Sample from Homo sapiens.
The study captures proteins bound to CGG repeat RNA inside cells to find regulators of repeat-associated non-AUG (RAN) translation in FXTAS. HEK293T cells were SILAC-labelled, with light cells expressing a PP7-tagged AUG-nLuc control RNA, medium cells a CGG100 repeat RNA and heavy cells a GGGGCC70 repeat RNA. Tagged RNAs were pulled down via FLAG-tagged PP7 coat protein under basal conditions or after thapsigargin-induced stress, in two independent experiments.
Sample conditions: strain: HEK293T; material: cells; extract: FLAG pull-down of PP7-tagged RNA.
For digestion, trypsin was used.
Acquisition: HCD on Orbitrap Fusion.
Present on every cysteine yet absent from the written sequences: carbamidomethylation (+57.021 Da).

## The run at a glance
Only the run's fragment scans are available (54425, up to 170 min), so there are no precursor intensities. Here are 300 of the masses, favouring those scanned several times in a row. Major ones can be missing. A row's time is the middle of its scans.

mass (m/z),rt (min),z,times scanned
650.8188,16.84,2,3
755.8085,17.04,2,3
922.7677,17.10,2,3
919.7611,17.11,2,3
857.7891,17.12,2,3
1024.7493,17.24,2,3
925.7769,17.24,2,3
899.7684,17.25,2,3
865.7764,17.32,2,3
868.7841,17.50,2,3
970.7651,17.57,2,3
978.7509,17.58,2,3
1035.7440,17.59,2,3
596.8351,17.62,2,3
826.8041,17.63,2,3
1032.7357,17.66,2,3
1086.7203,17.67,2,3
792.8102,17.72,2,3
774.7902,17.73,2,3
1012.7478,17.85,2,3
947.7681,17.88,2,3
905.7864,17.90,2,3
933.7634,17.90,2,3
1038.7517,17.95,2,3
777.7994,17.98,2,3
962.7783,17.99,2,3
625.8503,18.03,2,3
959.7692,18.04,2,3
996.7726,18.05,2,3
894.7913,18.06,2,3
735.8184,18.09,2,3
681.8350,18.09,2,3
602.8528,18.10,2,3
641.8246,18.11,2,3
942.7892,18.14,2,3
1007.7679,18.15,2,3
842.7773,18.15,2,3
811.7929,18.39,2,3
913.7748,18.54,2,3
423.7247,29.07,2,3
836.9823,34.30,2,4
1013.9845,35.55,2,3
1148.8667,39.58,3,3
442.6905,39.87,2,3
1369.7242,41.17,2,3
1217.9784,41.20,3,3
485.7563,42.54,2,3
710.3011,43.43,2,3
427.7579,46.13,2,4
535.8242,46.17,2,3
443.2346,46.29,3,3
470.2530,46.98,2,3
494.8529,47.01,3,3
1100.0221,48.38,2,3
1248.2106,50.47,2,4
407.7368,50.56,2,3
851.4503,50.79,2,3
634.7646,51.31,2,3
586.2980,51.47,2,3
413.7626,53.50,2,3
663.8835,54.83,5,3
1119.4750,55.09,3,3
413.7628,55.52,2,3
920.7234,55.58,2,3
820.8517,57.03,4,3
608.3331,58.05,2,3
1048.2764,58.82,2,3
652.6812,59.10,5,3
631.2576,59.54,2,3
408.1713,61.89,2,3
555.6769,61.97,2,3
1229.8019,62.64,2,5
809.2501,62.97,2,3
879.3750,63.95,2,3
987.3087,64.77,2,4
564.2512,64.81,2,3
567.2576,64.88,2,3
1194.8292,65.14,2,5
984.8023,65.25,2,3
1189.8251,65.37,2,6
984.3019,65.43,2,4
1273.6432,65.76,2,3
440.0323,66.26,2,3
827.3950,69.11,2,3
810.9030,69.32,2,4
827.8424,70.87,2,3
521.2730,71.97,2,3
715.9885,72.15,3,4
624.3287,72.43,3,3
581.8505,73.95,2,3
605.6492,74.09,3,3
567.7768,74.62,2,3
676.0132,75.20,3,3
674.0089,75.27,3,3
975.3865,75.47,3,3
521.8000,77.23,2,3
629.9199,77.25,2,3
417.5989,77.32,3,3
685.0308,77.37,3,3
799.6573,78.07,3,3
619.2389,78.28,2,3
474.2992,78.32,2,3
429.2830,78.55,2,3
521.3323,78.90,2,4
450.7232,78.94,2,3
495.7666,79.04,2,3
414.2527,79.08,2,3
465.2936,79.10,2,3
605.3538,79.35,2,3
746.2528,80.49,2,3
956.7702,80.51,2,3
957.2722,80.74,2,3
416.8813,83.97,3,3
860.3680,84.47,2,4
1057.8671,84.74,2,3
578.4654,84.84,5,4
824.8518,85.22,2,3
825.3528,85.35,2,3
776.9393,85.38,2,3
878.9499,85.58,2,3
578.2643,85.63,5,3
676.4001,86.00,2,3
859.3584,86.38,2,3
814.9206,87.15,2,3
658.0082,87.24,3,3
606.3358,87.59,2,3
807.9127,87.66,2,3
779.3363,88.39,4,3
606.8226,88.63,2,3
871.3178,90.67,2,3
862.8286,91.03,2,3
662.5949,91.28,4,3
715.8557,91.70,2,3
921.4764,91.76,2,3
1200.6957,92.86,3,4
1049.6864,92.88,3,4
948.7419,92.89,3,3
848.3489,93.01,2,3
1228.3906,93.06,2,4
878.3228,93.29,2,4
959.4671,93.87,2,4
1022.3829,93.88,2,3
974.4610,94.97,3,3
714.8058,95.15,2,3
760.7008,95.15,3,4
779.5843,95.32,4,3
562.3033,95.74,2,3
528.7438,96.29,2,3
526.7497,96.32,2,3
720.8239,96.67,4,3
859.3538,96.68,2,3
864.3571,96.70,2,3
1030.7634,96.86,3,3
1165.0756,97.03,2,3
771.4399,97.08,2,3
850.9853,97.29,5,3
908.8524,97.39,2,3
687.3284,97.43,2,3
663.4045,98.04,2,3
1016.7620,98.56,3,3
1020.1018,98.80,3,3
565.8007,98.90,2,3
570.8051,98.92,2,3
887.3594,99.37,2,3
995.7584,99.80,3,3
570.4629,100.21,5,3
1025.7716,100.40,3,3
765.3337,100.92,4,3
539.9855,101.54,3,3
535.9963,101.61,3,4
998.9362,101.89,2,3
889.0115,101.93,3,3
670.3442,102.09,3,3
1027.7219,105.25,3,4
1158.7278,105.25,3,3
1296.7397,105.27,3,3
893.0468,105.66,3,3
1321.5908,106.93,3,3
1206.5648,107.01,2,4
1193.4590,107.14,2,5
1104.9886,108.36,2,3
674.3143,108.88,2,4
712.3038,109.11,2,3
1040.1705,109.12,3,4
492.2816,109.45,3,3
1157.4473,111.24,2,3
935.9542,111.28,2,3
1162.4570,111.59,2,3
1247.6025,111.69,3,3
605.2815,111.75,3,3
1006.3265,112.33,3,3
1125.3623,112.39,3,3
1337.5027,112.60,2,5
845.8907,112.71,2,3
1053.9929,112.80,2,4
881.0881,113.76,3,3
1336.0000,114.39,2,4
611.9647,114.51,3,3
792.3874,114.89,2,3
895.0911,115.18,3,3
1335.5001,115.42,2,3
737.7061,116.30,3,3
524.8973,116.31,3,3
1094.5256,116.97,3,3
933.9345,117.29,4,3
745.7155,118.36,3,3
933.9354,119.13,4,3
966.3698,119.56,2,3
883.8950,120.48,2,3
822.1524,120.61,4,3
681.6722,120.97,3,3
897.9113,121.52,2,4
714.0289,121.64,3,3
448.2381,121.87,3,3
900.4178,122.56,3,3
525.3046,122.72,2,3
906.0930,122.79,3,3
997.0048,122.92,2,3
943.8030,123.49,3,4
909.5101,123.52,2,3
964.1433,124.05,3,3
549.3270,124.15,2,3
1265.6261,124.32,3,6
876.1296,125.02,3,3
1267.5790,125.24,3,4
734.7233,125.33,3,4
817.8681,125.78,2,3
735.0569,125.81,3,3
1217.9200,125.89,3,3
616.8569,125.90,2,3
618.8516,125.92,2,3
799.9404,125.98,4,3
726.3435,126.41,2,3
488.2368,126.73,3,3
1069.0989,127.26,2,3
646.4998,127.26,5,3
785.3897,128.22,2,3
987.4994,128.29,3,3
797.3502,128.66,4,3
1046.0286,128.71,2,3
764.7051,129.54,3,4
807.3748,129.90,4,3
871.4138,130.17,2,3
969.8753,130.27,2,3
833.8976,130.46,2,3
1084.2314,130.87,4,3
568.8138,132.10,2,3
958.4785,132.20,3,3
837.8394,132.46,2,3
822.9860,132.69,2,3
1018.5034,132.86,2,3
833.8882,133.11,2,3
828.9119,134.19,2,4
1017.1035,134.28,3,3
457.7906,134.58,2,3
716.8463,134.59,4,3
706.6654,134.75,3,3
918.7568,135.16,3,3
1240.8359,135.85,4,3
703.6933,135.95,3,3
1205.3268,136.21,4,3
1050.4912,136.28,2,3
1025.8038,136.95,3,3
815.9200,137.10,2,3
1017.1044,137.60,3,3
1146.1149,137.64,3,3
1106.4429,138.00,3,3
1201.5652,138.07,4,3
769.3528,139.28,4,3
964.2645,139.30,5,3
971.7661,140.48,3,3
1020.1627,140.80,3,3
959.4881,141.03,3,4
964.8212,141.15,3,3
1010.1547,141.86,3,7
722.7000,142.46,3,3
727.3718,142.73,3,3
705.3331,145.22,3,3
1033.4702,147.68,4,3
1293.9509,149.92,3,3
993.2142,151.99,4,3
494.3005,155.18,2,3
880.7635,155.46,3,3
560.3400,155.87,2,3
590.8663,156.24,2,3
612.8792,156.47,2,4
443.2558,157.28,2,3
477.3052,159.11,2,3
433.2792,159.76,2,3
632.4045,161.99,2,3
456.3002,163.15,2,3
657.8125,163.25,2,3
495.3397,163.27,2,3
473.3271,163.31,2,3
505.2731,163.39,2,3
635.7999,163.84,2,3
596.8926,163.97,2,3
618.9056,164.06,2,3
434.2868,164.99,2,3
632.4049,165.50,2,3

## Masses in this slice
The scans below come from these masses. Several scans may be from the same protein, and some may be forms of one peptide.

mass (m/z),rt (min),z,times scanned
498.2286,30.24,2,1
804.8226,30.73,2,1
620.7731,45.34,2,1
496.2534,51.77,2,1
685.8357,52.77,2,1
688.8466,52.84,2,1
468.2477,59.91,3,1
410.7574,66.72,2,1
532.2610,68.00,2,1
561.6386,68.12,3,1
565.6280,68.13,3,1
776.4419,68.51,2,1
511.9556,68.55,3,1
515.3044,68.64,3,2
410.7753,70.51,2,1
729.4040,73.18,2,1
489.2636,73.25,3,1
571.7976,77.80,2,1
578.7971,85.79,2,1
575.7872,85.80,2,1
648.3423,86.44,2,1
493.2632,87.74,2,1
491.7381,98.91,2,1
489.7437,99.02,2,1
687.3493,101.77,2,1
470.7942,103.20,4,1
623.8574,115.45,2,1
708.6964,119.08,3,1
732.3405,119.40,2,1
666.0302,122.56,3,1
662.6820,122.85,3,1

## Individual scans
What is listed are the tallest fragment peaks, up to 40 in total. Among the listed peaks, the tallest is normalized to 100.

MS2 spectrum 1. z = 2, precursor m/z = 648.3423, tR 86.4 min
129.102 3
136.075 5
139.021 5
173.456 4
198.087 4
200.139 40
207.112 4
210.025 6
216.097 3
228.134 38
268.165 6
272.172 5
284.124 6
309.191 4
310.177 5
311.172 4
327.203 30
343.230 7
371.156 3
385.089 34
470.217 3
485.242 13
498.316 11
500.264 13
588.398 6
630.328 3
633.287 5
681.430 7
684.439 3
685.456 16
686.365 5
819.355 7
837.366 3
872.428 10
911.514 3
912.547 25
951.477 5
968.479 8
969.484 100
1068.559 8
Putative IDs:
* NLVPGESVYGEK[Label:2H(4)] [0.90]
From: rRNA 2'-O-methyltransferase fibrillarin (FBL, P22087)
Interpreted peaks: [(136.08, "Imm-Y"), (200.14, "a2+"), (228.13, "b2+"), (284.12, "int PGE"), (309.19, "b3-H2O+"), (310.18, "b3-NH3+"), (327.20, "b3+"), (371.16, "int PGES"), (485.24, "y9++"), (500.26, "y4+"), (633.29, "int PGESVY"), (686.37, "y6+"), (872.43, "y8+"), (951.48, "y9-H2O+"), (969.48, "y9+"), (1068.56, "y10+")]

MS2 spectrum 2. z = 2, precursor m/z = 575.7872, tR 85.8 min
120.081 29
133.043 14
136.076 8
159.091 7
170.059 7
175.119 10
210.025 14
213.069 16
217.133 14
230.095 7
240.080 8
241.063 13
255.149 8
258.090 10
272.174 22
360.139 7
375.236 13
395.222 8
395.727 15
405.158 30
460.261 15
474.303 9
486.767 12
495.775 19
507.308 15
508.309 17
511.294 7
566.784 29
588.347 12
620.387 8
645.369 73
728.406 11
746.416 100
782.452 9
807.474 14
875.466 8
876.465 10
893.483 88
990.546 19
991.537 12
Putative IDs:
* CPFTGNVSIR [0.99]
From: Small ribosomal subunit protein uS17 (RPS11, P62280)
Interpreted peaks: [(120.08, "Imm-F"), (133.04, "a1+"), (175.12, "y1+"), (230.10, "a2+"), (240.08, "b2-H2O+"), (258.09, "b2+"), (375.24, "y3+"), (405.16, "b3+"), (474.30, "y4+"), (486.77, "y9-H2O++"), (495.78, "y9++"), (566.78, "p-H2O++"), (588.35, "y5+"), (645.37, "y6+"), (728.41, "y7-H2O+"), (746.42, "y7+"), (875.47, "y8-H2O+"), (876.47, "y8-NH3+"), (893.48, "y8+"), (990.55, "y9+")]

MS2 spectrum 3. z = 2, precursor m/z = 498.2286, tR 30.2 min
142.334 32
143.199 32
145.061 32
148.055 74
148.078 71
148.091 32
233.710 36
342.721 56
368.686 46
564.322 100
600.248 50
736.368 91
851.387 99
Putative IDs:
* GSDGDGER[Label:13C(6)15N(4)]GK[Label:13C(6)15N(2)] [0.80]
* other [0.20]
From: Insulin receptor substrate 4 (IRS4, O14654), if the peptide is right
Interpreted peaks: [(145.06, "b2+"), (368.69, "y7++"), (564.32, "y5+"), (736.37, "y7+"), (851.39, "y8+")]

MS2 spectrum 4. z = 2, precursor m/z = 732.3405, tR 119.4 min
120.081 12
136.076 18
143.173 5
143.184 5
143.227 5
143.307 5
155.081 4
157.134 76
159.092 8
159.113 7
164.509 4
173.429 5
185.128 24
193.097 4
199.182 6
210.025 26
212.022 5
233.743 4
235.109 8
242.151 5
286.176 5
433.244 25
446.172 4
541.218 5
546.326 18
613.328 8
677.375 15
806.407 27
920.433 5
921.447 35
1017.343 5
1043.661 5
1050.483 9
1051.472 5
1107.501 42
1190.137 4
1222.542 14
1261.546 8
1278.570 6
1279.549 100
Putative IDs:
* AIGDGEDEMLFTR[Label:13C(6)15N(4)] [0.99]
From: Insulin receptor substrate 4 (IRS4, O14654)
Interpreted peaks: [(120.08, "Imm-F"), (157.13, "a2+"), (185.13, "b2+"), (242.15, "b3+"), (286.18, "y2+"), (433.24, "y3+"), (546.33, "y4+"), (677.38, "y5+"), (806.41, "y6+"), (921.45, "y7+"), (1050.48, "y8+"), (1107.50, "y9+"), (1222.54, "y10+"), (1261.55, "b12-H2O+"), (1279.55, "b12+")]

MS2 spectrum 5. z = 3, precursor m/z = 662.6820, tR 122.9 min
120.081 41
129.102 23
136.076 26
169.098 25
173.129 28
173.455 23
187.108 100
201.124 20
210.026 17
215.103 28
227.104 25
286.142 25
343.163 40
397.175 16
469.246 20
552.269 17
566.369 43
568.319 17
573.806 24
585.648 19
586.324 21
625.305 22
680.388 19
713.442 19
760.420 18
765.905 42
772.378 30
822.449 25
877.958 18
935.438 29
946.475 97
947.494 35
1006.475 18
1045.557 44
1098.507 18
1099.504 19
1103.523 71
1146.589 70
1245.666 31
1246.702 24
Putative IDs:
* DVQIGDIVTVGECRPLSK [0.90]
From: Small ribosomal subunit protein uS17 (RPS11, P62280)
Interpreted peaks: [(129.10, "y1-H2O+"), (173.13, "int VT-CO"), (187.11, "a2+"), (201.12, "int VT"), (215.10, "b2+"), (286.14, "int IGD"), (343.16, "b3+"), (573.81, "y10++"), (760.42, "y6+"), (765.91, "y14++"), (822.45, "y15++"), (877.96, "y16-NH3++"), (946.48, "y8+"), (1045.56, "y9+"), (1146.59, "y10+"), (1245.67, "y11+")]

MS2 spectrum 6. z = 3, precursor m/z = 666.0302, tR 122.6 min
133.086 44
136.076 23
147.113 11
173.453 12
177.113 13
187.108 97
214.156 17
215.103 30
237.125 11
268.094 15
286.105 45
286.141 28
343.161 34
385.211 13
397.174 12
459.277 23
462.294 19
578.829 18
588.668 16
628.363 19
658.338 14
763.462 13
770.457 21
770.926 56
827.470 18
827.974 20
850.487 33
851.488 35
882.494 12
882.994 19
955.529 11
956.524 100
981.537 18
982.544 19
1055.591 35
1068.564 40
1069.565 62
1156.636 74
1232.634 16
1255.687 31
Relative to scan 5, this peptide measures about 10.04 Da heavier. Shared peaks include that scan's b2+ and b3+. Moved by the same mass, divided by the ion's charge: that scan's y6+ to 770.46, y8+ to 956.52, y9+ to 1055.59, y10+ to 1156.64, y10++ to 578.83.
Putative IDs:
* DVQIGDIVTVGECR[Label:13C(6)]PLSK[Label:2H(4)] [0.90]
From: Small ribosomal subunit protein uS17 (RPS11, P62280)
Interpreted peaks: [(187.11, "a2+"), (215.10, "b2+"), (286.14, "int IGD"), (343.16, "b3+"), (385.21, "int GDIV"), (578.83, "y10++"), (628.36, "y11++"), (770.46, "y6+"), (770.93, "y14++"), (827.47, "y15++"), (827.97, "y15++ 13C"), (882.49, "y16-H2O++"), (882.99, "y16-NH3++"), (956.52, "y8+"), (1055.59, "y9+"), (1156.64, "y10+"), (1255.69, "y11+")]

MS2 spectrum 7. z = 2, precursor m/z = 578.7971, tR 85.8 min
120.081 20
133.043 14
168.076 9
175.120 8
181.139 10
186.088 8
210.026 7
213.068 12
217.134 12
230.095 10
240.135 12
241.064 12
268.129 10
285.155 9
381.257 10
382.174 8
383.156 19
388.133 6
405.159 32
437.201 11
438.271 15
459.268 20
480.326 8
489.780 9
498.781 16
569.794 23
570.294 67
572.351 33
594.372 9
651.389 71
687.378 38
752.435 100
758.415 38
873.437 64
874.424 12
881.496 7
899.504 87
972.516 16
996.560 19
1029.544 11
Relative to scan 2, the neutral mass is about 6.02 Da heavier. Shared peaks include scan 2's b3+. Shifted by that mass: that scan's y1+ to 181.14, y3+ to 381.26, y4+ to 480.33, y5+ to 594.37, y6+ to 651.39.
Putative IDs:
* CPFTGNVSIR[Label:13C(6)] [0.99]
From: Small ribosomal subunit protein uS17 (RPS11, P62280)
Interpreted peaks: [(120.08, "Imm-F"), (133.04, "a1+"), (181.14, "y1+"), (230.10, "a2+"), (381.26, "y3+"), (405.16, "b3+"), (480.33, "y4+"), (489.78, "y9-H2O++"), (498.78, "y9++"), (569.79, "p-H2O++"), (594.37, "y5+"), (651.39, "y6+"), (752.44, "y7+"), (881.50, "y8-H2O+"), (899.50, "y8+"), (996.56, "y9+")]

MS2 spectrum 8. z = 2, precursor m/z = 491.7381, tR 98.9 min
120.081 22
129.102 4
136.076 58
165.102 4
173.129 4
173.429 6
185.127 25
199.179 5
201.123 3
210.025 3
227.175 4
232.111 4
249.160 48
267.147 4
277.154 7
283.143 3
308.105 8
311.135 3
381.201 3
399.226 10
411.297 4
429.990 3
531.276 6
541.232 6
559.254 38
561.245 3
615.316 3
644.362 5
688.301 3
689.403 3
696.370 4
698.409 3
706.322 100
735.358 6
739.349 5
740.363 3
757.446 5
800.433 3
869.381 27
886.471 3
Putative IDs:
* LYFCVDR[Label:13C(6)15N(4)] [0.99]
From: Insulin receptor substrate 4 (IRS4, O14654)
Interpreted peaks: [(120.08, "Imm-F"), (136.08, "Imm-Y"), (185.13, "y1+"), (249.16, "a2+"), (277.15, "b2+"), (308.11, "int FC"), (399.23, "y3+"), (559.25, "y4+"), (706.32, "y5+"), (869.38, "y6+")]

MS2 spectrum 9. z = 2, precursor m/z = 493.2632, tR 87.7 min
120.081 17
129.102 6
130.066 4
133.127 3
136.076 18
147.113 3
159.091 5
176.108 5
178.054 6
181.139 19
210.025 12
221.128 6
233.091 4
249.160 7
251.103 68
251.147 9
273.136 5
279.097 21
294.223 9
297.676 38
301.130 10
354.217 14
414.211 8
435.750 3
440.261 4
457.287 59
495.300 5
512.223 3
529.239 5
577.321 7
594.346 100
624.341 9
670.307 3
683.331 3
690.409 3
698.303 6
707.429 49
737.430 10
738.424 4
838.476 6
Putative IDs:
* DYLHYIR[Label:13C(6)] [0.99]
From: Small ribosomal subunit protein uS17 (RPS11, P62280)
Interpreted peaks: [(136.08, "Imm-Y"), (181.14, "y1+"), (251.10, "a2+"), (273.14, "int HY-CO"), (279.10, "b2+"), (294.22, "y2+"), (297.68, "y4++"), (301.13, "int HY"), (354.22, "y5++"), (414.21, "int YLH"), (435.75, "y6++"), (440.26, "y3-NH3+"), (457.29, "y3+"), (529.24, "b4+"), (577.32, "y4-NH3+"), (594.35, "y4+"), (690.41, "y5-NH3+"), (707.43, "y5+")]

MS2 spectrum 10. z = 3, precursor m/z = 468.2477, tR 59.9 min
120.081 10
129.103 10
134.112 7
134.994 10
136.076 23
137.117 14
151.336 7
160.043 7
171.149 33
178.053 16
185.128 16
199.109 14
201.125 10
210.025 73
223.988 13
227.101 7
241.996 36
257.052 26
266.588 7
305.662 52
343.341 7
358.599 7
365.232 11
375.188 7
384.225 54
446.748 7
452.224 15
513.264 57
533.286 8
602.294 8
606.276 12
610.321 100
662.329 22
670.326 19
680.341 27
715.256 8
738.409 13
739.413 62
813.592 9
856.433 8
Putative IDs:
* EVK[Label:13C(6)15N(2)]DAEIPEGAAR[Label:13C(6)15N(4)] [0.99]
From: Insulin receptor substrate 4 (IRS4, O14654)
Interpreted peaks: [(185.13, "y1+"), (199.11, "int PE-CO"), (201.13, "a2+"), (227.10, "int PE"), (305.66, "y6++"), (365.23, "b3+"), (384.23, "y4+"), (452.22, "int K[Label:13C(6)15N(2)]DAE"), (513.26, "y5+"), (533.29, "b5-H2O+"), (610.32, "y6+"), (662.33, "b6-H2O+"), (680.34, "b6+")]

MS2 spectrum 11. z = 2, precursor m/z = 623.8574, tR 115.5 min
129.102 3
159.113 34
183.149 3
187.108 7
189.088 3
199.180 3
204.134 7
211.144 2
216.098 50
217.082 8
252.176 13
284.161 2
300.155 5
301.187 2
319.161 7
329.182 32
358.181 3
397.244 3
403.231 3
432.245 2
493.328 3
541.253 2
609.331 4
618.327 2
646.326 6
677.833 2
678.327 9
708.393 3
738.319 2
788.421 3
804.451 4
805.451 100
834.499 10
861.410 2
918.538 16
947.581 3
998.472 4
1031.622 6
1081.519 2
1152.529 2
Putative IDs:
* TNIIPVIEDAR[Label:13C(6)] [0.85]
* TNIIPVLEDAR[Label:13C(6)] [0.10]
The sequence fits with Ile and with Leu.
From: rRNA 2'-O-methyltransferase fibrillarin (FBL, P22087) (or a close relative)
Interpreted peaks (best match): [(183.15, "int IP-CO"), (211.14, "int IP"), (216.10, "b2+"), (252.18, "y2+"), (301.19, "a3+"), (329.18, "b3+"), (403.23, "y7++"), (609.33, "y5+"), (708.39, "y6+"), (788.42, "y7-NH3+"), (805.45, "y7+"), (918.54, "y8+"), (1031.62, "y9+")]

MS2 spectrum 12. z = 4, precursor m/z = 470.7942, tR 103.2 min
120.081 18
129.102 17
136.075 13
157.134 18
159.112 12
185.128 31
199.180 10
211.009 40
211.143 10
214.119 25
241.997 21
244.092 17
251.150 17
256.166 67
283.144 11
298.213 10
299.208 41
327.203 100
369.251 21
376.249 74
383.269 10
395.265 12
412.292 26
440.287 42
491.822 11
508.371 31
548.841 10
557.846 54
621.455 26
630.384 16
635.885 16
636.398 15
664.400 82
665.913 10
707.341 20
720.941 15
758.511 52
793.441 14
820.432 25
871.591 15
Putative IDs:
* LAAAILGGVDQIHIK[Label:2H(4)]PGAK[Label:2H(4)] [0.99]
From: rRNA 2'-O-methyltransferase fibrillarin (FBL, P22087)
Interpreted peaks: [(157.13, "a2+"), (185.13, "b2+"), (214.12, "int AAA"), (244.09, "int DQ"), (251.15, "int IH"), (256.17, "b3+"), (298.21, "int AIL"), (299.21, "a4+"), (327.20, "b4+"), (369.25, "int AAIL"), (376.25, "y4+"), (383.27, "int HIK[Label:2H(4)]"), (412.29, "a5+"), (440.29, "b5+"), (491.82, "y9-NH3++"), (508.37, "y5+"), (548.84, "y10-H2O++"), (557.85, "y10++"), (621.46, "y6+"), (635.89, "y12++"), (664.40, "y13++"), (720.94, "y14++"), (758.51, "y7+"), (871.59, "y8+")]

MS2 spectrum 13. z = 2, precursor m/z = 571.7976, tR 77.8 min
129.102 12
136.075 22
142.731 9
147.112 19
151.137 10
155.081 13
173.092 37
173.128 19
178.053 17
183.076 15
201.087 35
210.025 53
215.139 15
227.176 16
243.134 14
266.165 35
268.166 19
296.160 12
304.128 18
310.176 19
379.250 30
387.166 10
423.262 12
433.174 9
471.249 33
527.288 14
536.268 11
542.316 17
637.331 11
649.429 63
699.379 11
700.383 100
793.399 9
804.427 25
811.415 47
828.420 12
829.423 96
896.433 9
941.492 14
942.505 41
Putative IDs:
* EAIEGTYIDK[Label:2H(4)] [0.99]
From: Small ribosomal subunit protein uS17 (RPS11, P62280)
Interpreted peaks: [(136.08, "Imm-Y"), (151.14, "y1+"), (173.09, "a2+"), (183.08, "b2-H2O+"), (201.09, "b2+"), (215.14, "int IE-CO"), (243.13, "int IE"), (266.17, "y2+"), (296.16, "b3-H2O+"), (379.25, "y3+"), (542.32, "y4+"), (700.38, "y6+"), (811.42, "y7-H2O+"), (829.42, "y7+"), (942.51, "y8+")]

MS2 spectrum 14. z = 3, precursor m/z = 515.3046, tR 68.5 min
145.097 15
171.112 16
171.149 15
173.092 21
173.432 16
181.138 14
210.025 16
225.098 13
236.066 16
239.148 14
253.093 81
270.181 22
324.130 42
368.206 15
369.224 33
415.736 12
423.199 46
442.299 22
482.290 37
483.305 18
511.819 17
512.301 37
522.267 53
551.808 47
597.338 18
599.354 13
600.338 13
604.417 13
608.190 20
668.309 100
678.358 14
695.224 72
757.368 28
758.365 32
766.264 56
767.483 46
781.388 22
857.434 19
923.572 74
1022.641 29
Putative IDs:
* DHAVVVGVYR[Label:13C(6)]PPPK[Label:2H(4)] [0.99]
From: rRNA 2'-O-methyltransferase fibrillarin (FBL, P22087)
Interpreted peaks: [(171.11, "int AV"), (225.10, "a2+"), (253.09, "b2+"), (270.18, "int AVV"), (324.13, "b3+"), (423.20, "b4+"), (442.30, "y4+"), (511.82, "y9++"), (522.27, "b5+"), (551.81, "b10++"), (600.34, "b11++"), (604.42, "y5+"), (678.36, "b7+"), (767.48, "y6+"), (923.57, "y8+"), (1022.64, "y9+")]

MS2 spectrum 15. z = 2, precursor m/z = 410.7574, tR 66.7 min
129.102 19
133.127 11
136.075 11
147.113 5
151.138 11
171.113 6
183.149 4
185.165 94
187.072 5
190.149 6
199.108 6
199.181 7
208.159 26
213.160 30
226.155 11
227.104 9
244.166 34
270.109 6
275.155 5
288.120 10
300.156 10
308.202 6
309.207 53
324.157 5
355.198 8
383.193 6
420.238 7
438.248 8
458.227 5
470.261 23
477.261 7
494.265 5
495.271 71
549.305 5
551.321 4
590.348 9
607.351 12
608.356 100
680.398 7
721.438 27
Putative IDs:
* VLLGETGK[Label:2H(4)] [0.99]
From: Small ribosomal subunit protein uS17 (RPS11, P62280)
Interpreted peaks: [(133.13, "y1-H2O+"), (151.14, "y1+"), (171.11, "int LG"), (185.17, "a2+"), (187.07, "int GE"), (190.15, "y2-H2O+"), (208.16, "y2+"), (213.16, "b2+"), (270.11, "int GET-H2O"), (288.12, "int GET"), (300.16, "int LGE"), (309.21, "y3+"), (420.24, "y4-H2O+"), (438.25, "y4+"), (477.26, "y5-H2O+"), (495.27, "y5+"), (590.35, "y6-H2O+"), (608.36, "y6+"), (721.44, "y7+")]

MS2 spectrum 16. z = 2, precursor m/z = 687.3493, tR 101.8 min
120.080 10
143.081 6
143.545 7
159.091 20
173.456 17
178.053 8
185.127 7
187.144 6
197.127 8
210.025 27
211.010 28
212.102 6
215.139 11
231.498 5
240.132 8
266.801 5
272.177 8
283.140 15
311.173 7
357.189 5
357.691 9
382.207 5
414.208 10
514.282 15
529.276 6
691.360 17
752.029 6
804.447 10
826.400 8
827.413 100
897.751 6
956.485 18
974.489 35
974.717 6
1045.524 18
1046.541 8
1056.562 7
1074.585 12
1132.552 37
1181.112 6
Putative IDs:
* AAVSAFPTDSLER[Label:13C(6)15N(4)] [0.99]
From: Insulin receptor substrate 4 (IRS4, O14654)
Interpreted peaks: [(120.08, "Imm-F"), (143.08, "b2+"), (185.13, "y1+"), (311.17, "b4-H2O+"), (382.21, "b5-H2O+"), (414.21, "y7++"), (514.28, "y4+"), (529.28, "b6-H2O+"), (827.41, "y7+"), (956.49, "y8-H2O+"), (974.49, "y8+"), (1045.52, "y9+"), (1132.55, "y10+")]

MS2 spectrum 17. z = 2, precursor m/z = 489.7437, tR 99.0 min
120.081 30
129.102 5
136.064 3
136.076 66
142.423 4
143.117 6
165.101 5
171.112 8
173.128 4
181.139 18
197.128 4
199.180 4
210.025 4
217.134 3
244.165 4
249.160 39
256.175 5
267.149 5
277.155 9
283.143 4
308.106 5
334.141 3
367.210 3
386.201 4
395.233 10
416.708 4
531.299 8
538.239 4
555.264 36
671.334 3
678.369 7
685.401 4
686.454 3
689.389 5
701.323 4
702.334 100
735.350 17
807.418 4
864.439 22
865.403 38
Against scan 8, this peptide measures about 3.99 Da lighter. Shared peaks include that scan's b2+. Shifted by that mass: scan 8's y1+ to 181.14, y3+ to 395.23, y4+ to 555.26, y5+ to 702.33, y6+ to 865.40.
Putative IDs:
* LYFCVDR[Label:13C(6)] [0.99]
From: Insulin receptor substrate 4 (IRS4, O14654)
Interpreted peaks: [(120.08, "Imm-F"), (136.08, "Imm-Y"), (181.14, "y1+"), (249.16, "a2+"), (277.16, "b2+"), (308.11, "int FC"), (395.23, "y3+"), (538.24, "y4-NH3+"), (555.26, "y4+"), (702.33, "y5+"), (865.40, "y6+")]

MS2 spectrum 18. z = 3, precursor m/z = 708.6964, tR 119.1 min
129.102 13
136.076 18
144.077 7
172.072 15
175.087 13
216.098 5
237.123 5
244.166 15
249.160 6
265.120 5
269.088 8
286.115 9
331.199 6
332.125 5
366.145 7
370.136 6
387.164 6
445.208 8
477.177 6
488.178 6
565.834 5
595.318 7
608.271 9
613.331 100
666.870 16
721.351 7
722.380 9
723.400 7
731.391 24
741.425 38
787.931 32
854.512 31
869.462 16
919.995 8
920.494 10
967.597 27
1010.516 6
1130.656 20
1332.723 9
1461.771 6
Putative IDs: unknown

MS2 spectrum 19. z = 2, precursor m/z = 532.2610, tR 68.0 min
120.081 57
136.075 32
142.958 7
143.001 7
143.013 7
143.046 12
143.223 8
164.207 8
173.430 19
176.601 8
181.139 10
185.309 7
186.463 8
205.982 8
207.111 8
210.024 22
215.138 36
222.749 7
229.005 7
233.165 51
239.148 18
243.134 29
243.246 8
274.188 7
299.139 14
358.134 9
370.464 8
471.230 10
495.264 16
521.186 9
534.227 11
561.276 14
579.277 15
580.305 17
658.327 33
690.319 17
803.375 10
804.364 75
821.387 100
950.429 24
Putative IDs:
* LEYYENAR[Label:13C(6)] [0.99]
From: Insulin receptor substrate 4 (IRS4, O14654)
Interpreted peaks: [(136.08, "Imm-Y"), (181.14, "y1+"), (215.14, "a2+"), (243.13, "b2+"), (495.26, "y4+"), (658.33, "y5+"), (803.38, "y6-H2O+"), (804.36, "y6-NH3+"), (821.39, "y6+"), (950.43, "y7+")]

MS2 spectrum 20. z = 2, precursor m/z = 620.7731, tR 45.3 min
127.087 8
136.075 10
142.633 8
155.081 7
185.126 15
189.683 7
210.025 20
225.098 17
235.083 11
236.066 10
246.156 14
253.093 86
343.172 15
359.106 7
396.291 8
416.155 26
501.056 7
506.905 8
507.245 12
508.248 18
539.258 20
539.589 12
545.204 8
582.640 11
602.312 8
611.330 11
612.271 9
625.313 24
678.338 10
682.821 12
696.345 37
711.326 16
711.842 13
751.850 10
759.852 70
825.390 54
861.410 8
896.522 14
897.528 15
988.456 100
Putative IDs:
* DHYEATAMHR[Label:13C(6)15N(4)] [0.99]
From: 26S proteasome non-ATPase regulatory subunit 10 (PSMD10, O75832)
Interpreted peaks: [(136.08, "Imm-Y"), (185.13, "y1+"), (225.10, "a2+"), (235.08, "b2-H2O+"), (253.09, "b2+"), (416.16, "b3+"), (507.25, "y4-NH3+"), (545.20, "b4+"), (612.27, "p-NH3++"), (625.31, "y5+"), (678.34, "y6-H2O+"), (696.35, "y6+"), (825.39, "y7+"), (988.46, "y8+")]

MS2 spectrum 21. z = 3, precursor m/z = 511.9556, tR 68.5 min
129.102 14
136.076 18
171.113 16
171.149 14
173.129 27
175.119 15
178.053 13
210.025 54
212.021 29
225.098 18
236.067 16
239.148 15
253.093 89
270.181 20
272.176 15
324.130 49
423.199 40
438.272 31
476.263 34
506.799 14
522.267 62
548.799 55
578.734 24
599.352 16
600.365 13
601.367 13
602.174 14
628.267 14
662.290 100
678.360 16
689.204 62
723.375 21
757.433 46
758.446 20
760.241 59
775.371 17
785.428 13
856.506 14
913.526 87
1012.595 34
Relative to scan 14, this peptide measures about 10.05 Da lighter. The peaks in common include that scan's b2+, b3+, b4+, b5+ and b7+. Shifted by that mass, divided by the ion's charge: scan 14's y6+ to 757.43, y8+ to 913.53, y9+ to 1012.60, y9++ to 506.80.
Putative IDs:
* DHAVVVGVYRPPPK [0.99]
From: rRNA 2'-O-methyltransferase fibrillarin (FBL, P22087)
Interpreted peaks: [(129.10, "y1-H2O+"), (136.08, "Imm-Y"), (171.11, "y3++"), (225.10, "a2+"), (253.09, "b2+"), (270.18, "int AVV"), (324.13, "b3+"), (423.20, "b4+"), (438.27, "y4+"), (476.26, "int GVYR"), (506.80, "y9++"), (522.27, "b5+"), (548.80, "b10++"), (678.36, "b7+"), (757.43, "y6+"), (856.51, "y7+"), (913.53, "y8+"), (1012.60, "y9+")]

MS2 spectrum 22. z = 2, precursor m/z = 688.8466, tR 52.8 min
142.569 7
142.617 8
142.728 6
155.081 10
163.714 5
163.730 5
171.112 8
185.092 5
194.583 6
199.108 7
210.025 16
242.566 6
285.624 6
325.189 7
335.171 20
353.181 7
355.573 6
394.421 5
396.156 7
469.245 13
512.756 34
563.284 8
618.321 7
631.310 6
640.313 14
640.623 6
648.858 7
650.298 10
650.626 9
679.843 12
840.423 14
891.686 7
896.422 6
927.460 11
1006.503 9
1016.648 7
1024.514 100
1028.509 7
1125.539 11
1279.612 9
Putative IDs:
* PGPTPSGTNVGSSGR[Label:13C(6)] [0.99]
From: Protein transport protein Sec61 subunit beta (SEC61B, P60468)
Interpreted peaks: [(155.08, "b2+"), (171.11, "int PT-CO"), (185.09, "int PS"), (199.11, "int PT"), (325.19, "y3+"), (335.17, "b4-H2O+"), (353.18, "b4+"), (469.25, "y5+"), (512.76, "y11++"), (563.28, "y12++"), (631.31, "y14-H2O++"), (640.31, "y14++"), (679.84, "p-H2O++"), (840.42, "y9+"), (927.46, "y10+"), (1006.50, "y11-H2O+"), (1024.51, "y11+"), (1125.54, "y12+"), (1279.61, "y14+")]

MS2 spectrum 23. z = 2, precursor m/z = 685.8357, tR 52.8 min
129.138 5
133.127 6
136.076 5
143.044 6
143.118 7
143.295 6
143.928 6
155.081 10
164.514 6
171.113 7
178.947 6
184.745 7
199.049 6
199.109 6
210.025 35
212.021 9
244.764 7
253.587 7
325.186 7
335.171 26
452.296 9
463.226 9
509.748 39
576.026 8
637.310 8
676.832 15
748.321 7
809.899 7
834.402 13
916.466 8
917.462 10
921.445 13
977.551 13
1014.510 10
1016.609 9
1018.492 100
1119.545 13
Against scan 22, this peptide measures about 6.02 Da lighter. Shared peaks include scan 22's b2+. Shifted by that mass, divided by the ion's charge: scan 22's y5+ to 463.23, y9+ to 834.40, y10+ to 921.45, y11+ to 1018.49, y11++ to 509.75.
Putative IDs:
* PGPTPSGTNVGSSGR [0.99]
From: Protein transport protein Sec61 subunit beta (SEC61B, P60468)
Interpreted peaks: [(155.08, "b2+"), (171.11, "int PT-CO"), (199.11, "int PT"), (335.17, "b4-H2O+"), (463.23, "y5+"), (509.75, "y11++"), (637.31, "y14++"), (676.83, "p-H2O++"), (834.40, "y9+"), (921.45, "y10+"), (1018.49, "y11+"), (1119.55, "y12+")]

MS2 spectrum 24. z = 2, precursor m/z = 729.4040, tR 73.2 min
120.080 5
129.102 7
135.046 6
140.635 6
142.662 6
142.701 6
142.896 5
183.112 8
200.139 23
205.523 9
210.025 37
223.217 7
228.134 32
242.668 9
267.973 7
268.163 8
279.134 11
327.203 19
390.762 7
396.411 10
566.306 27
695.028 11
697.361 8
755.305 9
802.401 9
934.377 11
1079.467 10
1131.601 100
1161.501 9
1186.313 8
Putative IDs:
* NLVPGESVYGEK[Label:2H(4)]R[Label:13C(6)] [0.30]
* other [0.70]
From: rRNA 2'-O-methyltransferase fibrillarin (FBL, P22087), if the peptide is right
Interpreted peaks: [(200.14, "a2+"), (228.13, "b2+"), (327.20, "b3+"), (566.31, "y10++"), (697.36, "b7+"), (1131.60, "y10+")]

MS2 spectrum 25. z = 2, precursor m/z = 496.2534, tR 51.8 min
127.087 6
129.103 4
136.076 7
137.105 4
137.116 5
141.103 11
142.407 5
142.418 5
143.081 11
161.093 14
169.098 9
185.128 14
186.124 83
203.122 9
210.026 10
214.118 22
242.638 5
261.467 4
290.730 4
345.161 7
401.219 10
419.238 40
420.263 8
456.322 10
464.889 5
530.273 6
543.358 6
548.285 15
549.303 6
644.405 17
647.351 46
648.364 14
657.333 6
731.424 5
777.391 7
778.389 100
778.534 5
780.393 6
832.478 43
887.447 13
Putative IDs:
* NVMVEPHR[Label:13C(6)15N(4)] [0.99]
From: rRNA 2'-O-methyltransferase fibrillarin (FBL, P22087)
Interpreted peaks: [(185.13, "y1+"), (186.12, "a2+"), (214.12, "b2+"), (345.16, "b3+"), (419.24, "y3+"), (530.27, "y4-H2O+"), (548.29, "y4+"), (647.35, "y5+"), (778.39, "y6+")]

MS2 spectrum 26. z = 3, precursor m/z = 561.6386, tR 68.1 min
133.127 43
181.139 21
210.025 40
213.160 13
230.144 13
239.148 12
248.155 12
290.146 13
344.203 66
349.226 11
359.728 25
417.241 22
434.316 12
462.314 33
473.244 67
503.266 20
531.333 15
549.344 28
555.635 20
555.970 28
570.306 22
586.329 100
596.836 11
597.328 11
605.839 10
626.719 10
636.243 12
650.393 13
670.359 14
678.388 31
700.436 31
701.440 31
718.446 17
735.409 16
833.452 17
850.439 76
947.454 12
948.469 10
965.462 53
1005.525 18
Putative IDs:
* R[Label:13C(6)]VSISEGDDK[Label:2H(4)]IEYR[Label:13C(6)] [0.99]
From: rRNA 2'-O-methyltransferase fibrillarin (FBL, P22087)
Interpreted peaks: [(181.14, "y1+"), (248.16, "int DK[Label:2H(4)]"), (344.20, "y2+"), (349.23, "b3+"), (359.73, "y5++"), (417.24, "y6++"), (434.32, "a4+"), (462.31, "b4+"), (473.24, "y3+"), (503.27, "y8++"), (531.33, "b5-H2O+"), (549.34, "b5+"), (555.64, "p-H2O+++"), (555.97, "p-H2O+++ 13C"), (586.33, "y4+"), (596.84, "b11-H2O++"), (597.33, "b11-NH3++"), (605.84, "b11++"), (650.39, "a6+"), (670.36, "b12++"), (678.39, "b6+"), (700.44, "y5-H2O+"), (718.45, "y5+"), (735.41, "b7+"), (850.44, "b8+"), (947.45, "b9-H2O+"), (965.46, "b9+"), (1005.53, "y8+")]

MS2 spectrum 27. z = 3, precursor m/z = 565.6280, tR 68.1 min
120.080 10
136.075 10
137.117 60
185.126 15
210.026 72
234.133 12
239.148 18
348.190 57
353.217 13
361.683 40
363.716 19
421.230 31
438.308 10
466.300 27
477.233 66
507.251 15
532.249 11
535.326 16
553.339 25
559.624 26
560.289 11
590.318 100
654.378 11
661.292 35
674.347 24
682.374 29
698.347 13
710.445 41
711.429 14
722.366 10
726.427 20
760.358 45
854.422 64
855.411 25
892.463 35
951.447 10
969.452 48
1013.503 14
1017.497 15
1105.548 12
Putative IDs:
* R[Label:13C(6)15N(4)]VSISEGDDK[Label:13C(6)15N(2)]IEYR[Label:13C(6)15N(4)] [0.99]
From: rRNA 2'-O-methyltransferase fibrillarin (FBL, P22087)
Interpreted peaks: [(136.08, "Imm-Y"), (185.13, "y1+"), (348.19, "y2+"), (353.22, "b3+"), (363.72, "y5++"), (421.23, "y6++"), (438.31, "a4+"), (466.30, "b4+"), (477.23, "y3+"), (507.25, "y8++"), (535.33, "b5-H2O+"), (553.34, "b5+"), (559.62, "p-H2O+++"), (590.32, "y4+"), (654.38, "a6+"), (674.35, "b12++"), (682.37, "b6+"), (722.37, "b7-NH3+"), (726.43, "y5+"), (854.42, "b8+"), (951.45, "b9-H2O+"), (969.45, "b9+"), (1013.50, "y8+"), (1105.55, "b10+")]

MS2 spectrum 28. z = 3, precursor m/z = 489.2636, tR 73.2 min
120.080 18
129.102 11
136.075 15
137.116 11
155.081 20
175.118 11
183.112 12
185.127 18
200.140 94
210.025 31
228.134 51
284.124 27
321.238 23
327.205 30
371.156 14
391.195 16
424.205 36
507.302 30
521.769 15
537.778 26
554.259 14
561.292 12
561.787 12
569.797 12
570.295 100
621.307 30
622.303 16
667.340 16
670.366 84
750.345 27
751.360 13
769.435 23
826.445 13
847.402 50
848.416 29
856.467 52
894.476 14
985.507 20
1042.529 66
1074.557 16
Compared with scan 1, the neutral mass is about 170.10 Da heavier. Shared peaks include scan 1's b2+ and b3+. Moved by the same mass, divided by the ion's charge: scan 1's y4+ to 670.37 (y5+ here), y6+ to 856.47 (y7+ here), y8+ to 1042.53 (y9+ here), y9++ to 570.30 (y10++ here).
Putative IDs:
* NLVPGESVYGEK[Label:13C(6)15N(2)]R[Label:13C(6)15N(4)] [0.99]
From: rRNA 2'-O-methyltransferase fibrillarin (FBL, P22087)
Interpreted peaks: [(136.08, "Imm-Y"), (155.08, "int PG"), (185.13, "y1+"), (200.14, "a2+"), (228.13, "b2+"), (284.12, "int PGE"), (321.24, "y2+"), (327.21, "b3+"), (371.16, "int PGES"), (507.30, "y4+"), (521.77, "y9++"), (561.29, "y10-H2O++"), (561.79, "y10-NH3++"), (570.30, "y10++"), (670.37, "y5+"), (769.44, "y6+"), (856.47, "y7+"), (985.51, "y8+"), (1042.53, "y9+")]

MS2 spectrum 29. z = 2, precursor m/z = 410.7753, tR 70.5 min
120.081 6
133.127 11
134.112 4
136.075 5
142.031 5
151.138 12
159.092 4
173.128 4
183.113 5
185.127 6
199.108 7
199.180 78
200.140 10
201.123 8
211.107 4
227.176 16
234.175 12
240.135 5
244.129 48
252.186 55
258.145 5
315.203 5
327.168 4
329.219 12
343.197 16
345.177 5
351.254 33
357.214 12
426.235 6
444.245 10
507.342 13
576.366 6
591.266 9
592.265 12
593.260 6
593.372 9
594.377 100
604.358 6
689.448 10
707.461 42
Putative IDs:
* ILSGVVTK[Label:2H(4)] [0.99]
From: Small ribosomal subunit protein uS17 (RPS11, P62280)
Interpreted peaks: [(133.13, "y1-H2O+"), (134.11, "y1-NH3+"), (151.14, "y1+"), (173.13, "int LS-CO"), (183.11, "int LS-H2O"), (199.18, "a2+"), (201.12, "int LS"), (227.18, "b2+"), (234.18, "y2-H2O+"), (240.14, "int LSG-H2O"), (244.13, "int SGV"), (252.19, "y2+"), (258.15, "int LSG"), (343.20, "int SGVV"), (351.25, "y3+"), (357.21, "int LSGV"), (507.34, "y5+"), (576.37, "y6-H2O+"), (594.38, "y6+"), (689.45, "y7-H2O+"), (707.46, "y7+")]

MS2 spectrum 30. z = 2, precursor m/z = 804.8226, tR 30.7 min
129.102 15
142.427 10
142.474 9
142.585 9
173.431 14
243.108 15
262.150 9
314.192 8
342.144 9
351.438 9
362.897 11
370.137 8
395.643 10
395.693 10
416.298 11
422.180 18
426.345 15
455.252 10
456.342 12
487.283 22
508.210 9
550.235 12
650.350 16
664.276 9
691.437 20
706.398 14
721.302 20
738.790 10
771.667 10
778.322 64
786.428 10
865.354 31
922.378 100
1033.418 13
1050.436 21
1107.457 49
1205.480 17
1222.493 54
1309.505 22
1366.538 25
Putative IDs:
* GGQGSN[Deamidated]GQGSGGNQCSR [0.98]
From: Insulin receptor substrate 4 (IRS4, O14654)
Interpreted peaks: [(243.11, "b3+"), (262.15, "y2+"), (370.14, "b5-NH3+"), (422.18, "y3+"), (550.24, "y4+"), (664.28, "y5+"), (721.30, "y6+"), (738.79, "y15-H2O++"), (778.32, "y7+"), (865.35, "y8+"), (922.38, "y9+"), (1033.42, "y10-NH3+"), (1050.44, "y10+"), (1107.46, "y11+"), (1222.49, "y12+"), (1309.51, "y13+"), (1366.54, "y14+")]

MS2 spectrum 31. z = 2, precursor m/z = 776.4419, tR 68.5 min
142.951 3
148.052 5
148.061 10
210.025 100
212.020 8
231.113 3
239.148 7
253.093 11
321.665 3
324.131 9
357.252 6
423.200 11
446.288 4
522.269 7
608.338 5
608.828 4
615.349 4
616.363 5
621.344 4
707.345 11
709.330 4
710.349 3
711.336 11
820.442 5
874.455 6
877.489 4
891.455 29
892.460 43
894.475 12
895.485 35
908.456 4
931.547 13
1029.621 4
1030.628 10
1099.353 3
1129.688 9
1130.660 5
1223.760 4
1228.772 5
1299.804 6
Relative to scan 21, the neutral mass is about 18.02 Da heavier. Shared peaks include scan 21's b2+, b3+, b4+ and b5+. Moved by the same mass: that scan's y8+ to 931.55, y9+ to 1030.63.
Putative IDs:
* DHAVVVGVYR[Label:13C(6)15N(4)]PPPK[Label:13C(6)15N(2)] [0.80]
* other [0.20]
From: rRNA 2'-O-methyltransferase fibrillarin (FBL, P22087), if the peptide is right
Interpreted peaks: [(253.09, "b2+"), (324.13, "b3+"), (423.20, "b4+"), (446.29, "y4+"), (522.27, "b5+"), (621.34, "b6+"), (931.55, "y8+"), (1030.63, "y9+"), (1129.69, "y10+"), (1228.77, "y11+"), (1299.80, "y12+")]

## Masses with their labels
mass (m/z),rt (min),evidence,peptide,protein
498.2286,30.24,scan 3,GSDGDGER[Label:13C(6)15N(4)]GK[Label:13C(6)15N(2)] (uncertain),"IRS4, if the peptide is right"
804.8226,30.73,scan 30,GGQGSN[Deamidated]GQGSGGNQCSR,IRS4
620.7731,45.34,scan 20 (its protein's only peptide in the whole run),DHYEATAMHR[Label:13C(6)15N(4)],PSMD10 (rests on one peptide)
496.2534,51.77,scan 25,NVMVEPHR[Label:13C(6)15N(4)],FBL
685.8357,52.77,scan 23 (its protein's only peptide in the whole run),PGPTPSGTNVGSSGR,SEC61B (rests on one peptide)
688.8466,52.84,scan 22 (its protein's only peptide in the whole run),PGPTPSGTNVGSSGR[Label:13C(6)],SEC61B (rests on one peptide)
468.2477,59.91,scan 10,EVK[Label:13C(6)15N(2)]DAEIPEGAAR[Label:13C(6)15N(4)],IRS4
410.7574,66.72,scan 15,VLLGETGK[Label:2H(4)],RPS11
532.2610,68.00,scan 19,LEYYENAR[Label:13C(6)],IRS4
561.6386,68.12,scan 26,R[Label:13C(6)]VSISEGDDK[Label:2H(4)]IEYR[Label:13C(6)],FBL
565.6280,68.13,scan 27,R[Label:13C(6)15N(4)]VSISEGDDK[Label:13C(6)15N(2)]IEYR[Label:13C(6)15N(4)],FBL
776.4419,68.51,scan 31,DHAVVVGVYR[Label:13C(6)15N(4)]PPPK[Label:13C(6)15N(2)] (uncertain),"FBL, if the peptide is right"
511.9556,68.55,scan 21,DHAVVVGVYRPPPK,FBL
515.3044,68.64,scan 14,DHAVVVGVYR[Label:13C(6)]PPPK[Label:2H(4)],FBL
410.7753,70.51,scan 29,ILSGVVTK[Label:2H(4)],RPS11
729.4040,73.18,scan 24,NLVPGESVYGEK[Label:2H(4)]R[Label:13C(6)] (only a guess),"FBL, if the peptide is right"
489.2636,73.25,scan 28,NLVPGESVYGEK[Label:13C(6)15N(2)]R[Label:13C(6)15N(4)],FBL
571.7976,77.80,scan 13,EAIEGTYIDK[Label:2H(4)],RPS11
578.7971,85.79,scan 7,CPFTGNVSIR[Label:13C(6)],RPS11
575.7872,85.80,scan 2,CPFTGNVSIR,RPS11
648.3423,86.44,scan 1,NLVPGESVYGEK[Label:2H(4)],FBL
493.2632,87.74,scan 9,DYLHYIR[Label:13C(6)],RPS11
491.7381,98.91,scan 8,LYFCVDR[Label:13C(6)15N(4)],IRS4
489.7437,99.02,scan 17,LYFCVDR[Label:13C(6)],IRS4
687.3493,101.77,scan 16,AAVSAFPTDSLER[Label:13C(6)15N(4)],IRS4
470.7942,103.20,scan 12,LAAAILGGVDQIHIK[Label:2H(4)]PGAK[Label:2H(4)],FBL
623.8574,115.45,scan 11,TNIIPVIEDAR[Label:13C(6)],FBL (or a close relative)
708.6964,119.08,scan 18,not assigned,-
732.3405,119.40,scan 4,AIGDGEDEMLFTR[Label:13C(6)15N(4)],IRS4
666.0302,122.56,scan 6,DVQIGDIVTVGECR[Label:13C(6)]PLSK[Label:2H(4)],RPS11
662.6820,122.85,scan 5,DVQIGDIVTVGECRPLSK,RPS11

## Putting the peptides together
- Scans 1, 11, 12, 14, 21, 25, 26, 27 and 28: 7 peptides of rRNA 2'-O-methyltransferase fibrillarin (FBL, P22087). These scans cover residues 85-92, 110-135, 144-162, 208-218 and 305-318 of its 321 residues. 1 of the peptides could also come from a close relative. Scans 24 and 31 may belong here too.
- Scans 2, 5, 6, 7, 9, 13, 15 and 29: 6 peptides of Small ribosomal subunit protein uS17 (RPS11, P62280). These scans cover residues 23-30, 49-58, 60-69, 72-79, 91-97 and 119-136 of its 158 residues.
- Scans 4, 8, 10, 16, 17, 19 and 30: 6 peptides of Insulin receptor substrate 4 (IRS4, O14654). These scans cover residues 109-116, 385-397, 531-547, 655-661, 672-684 and 1098-1110 of its 1257 residues. Scan 3 may belong here too.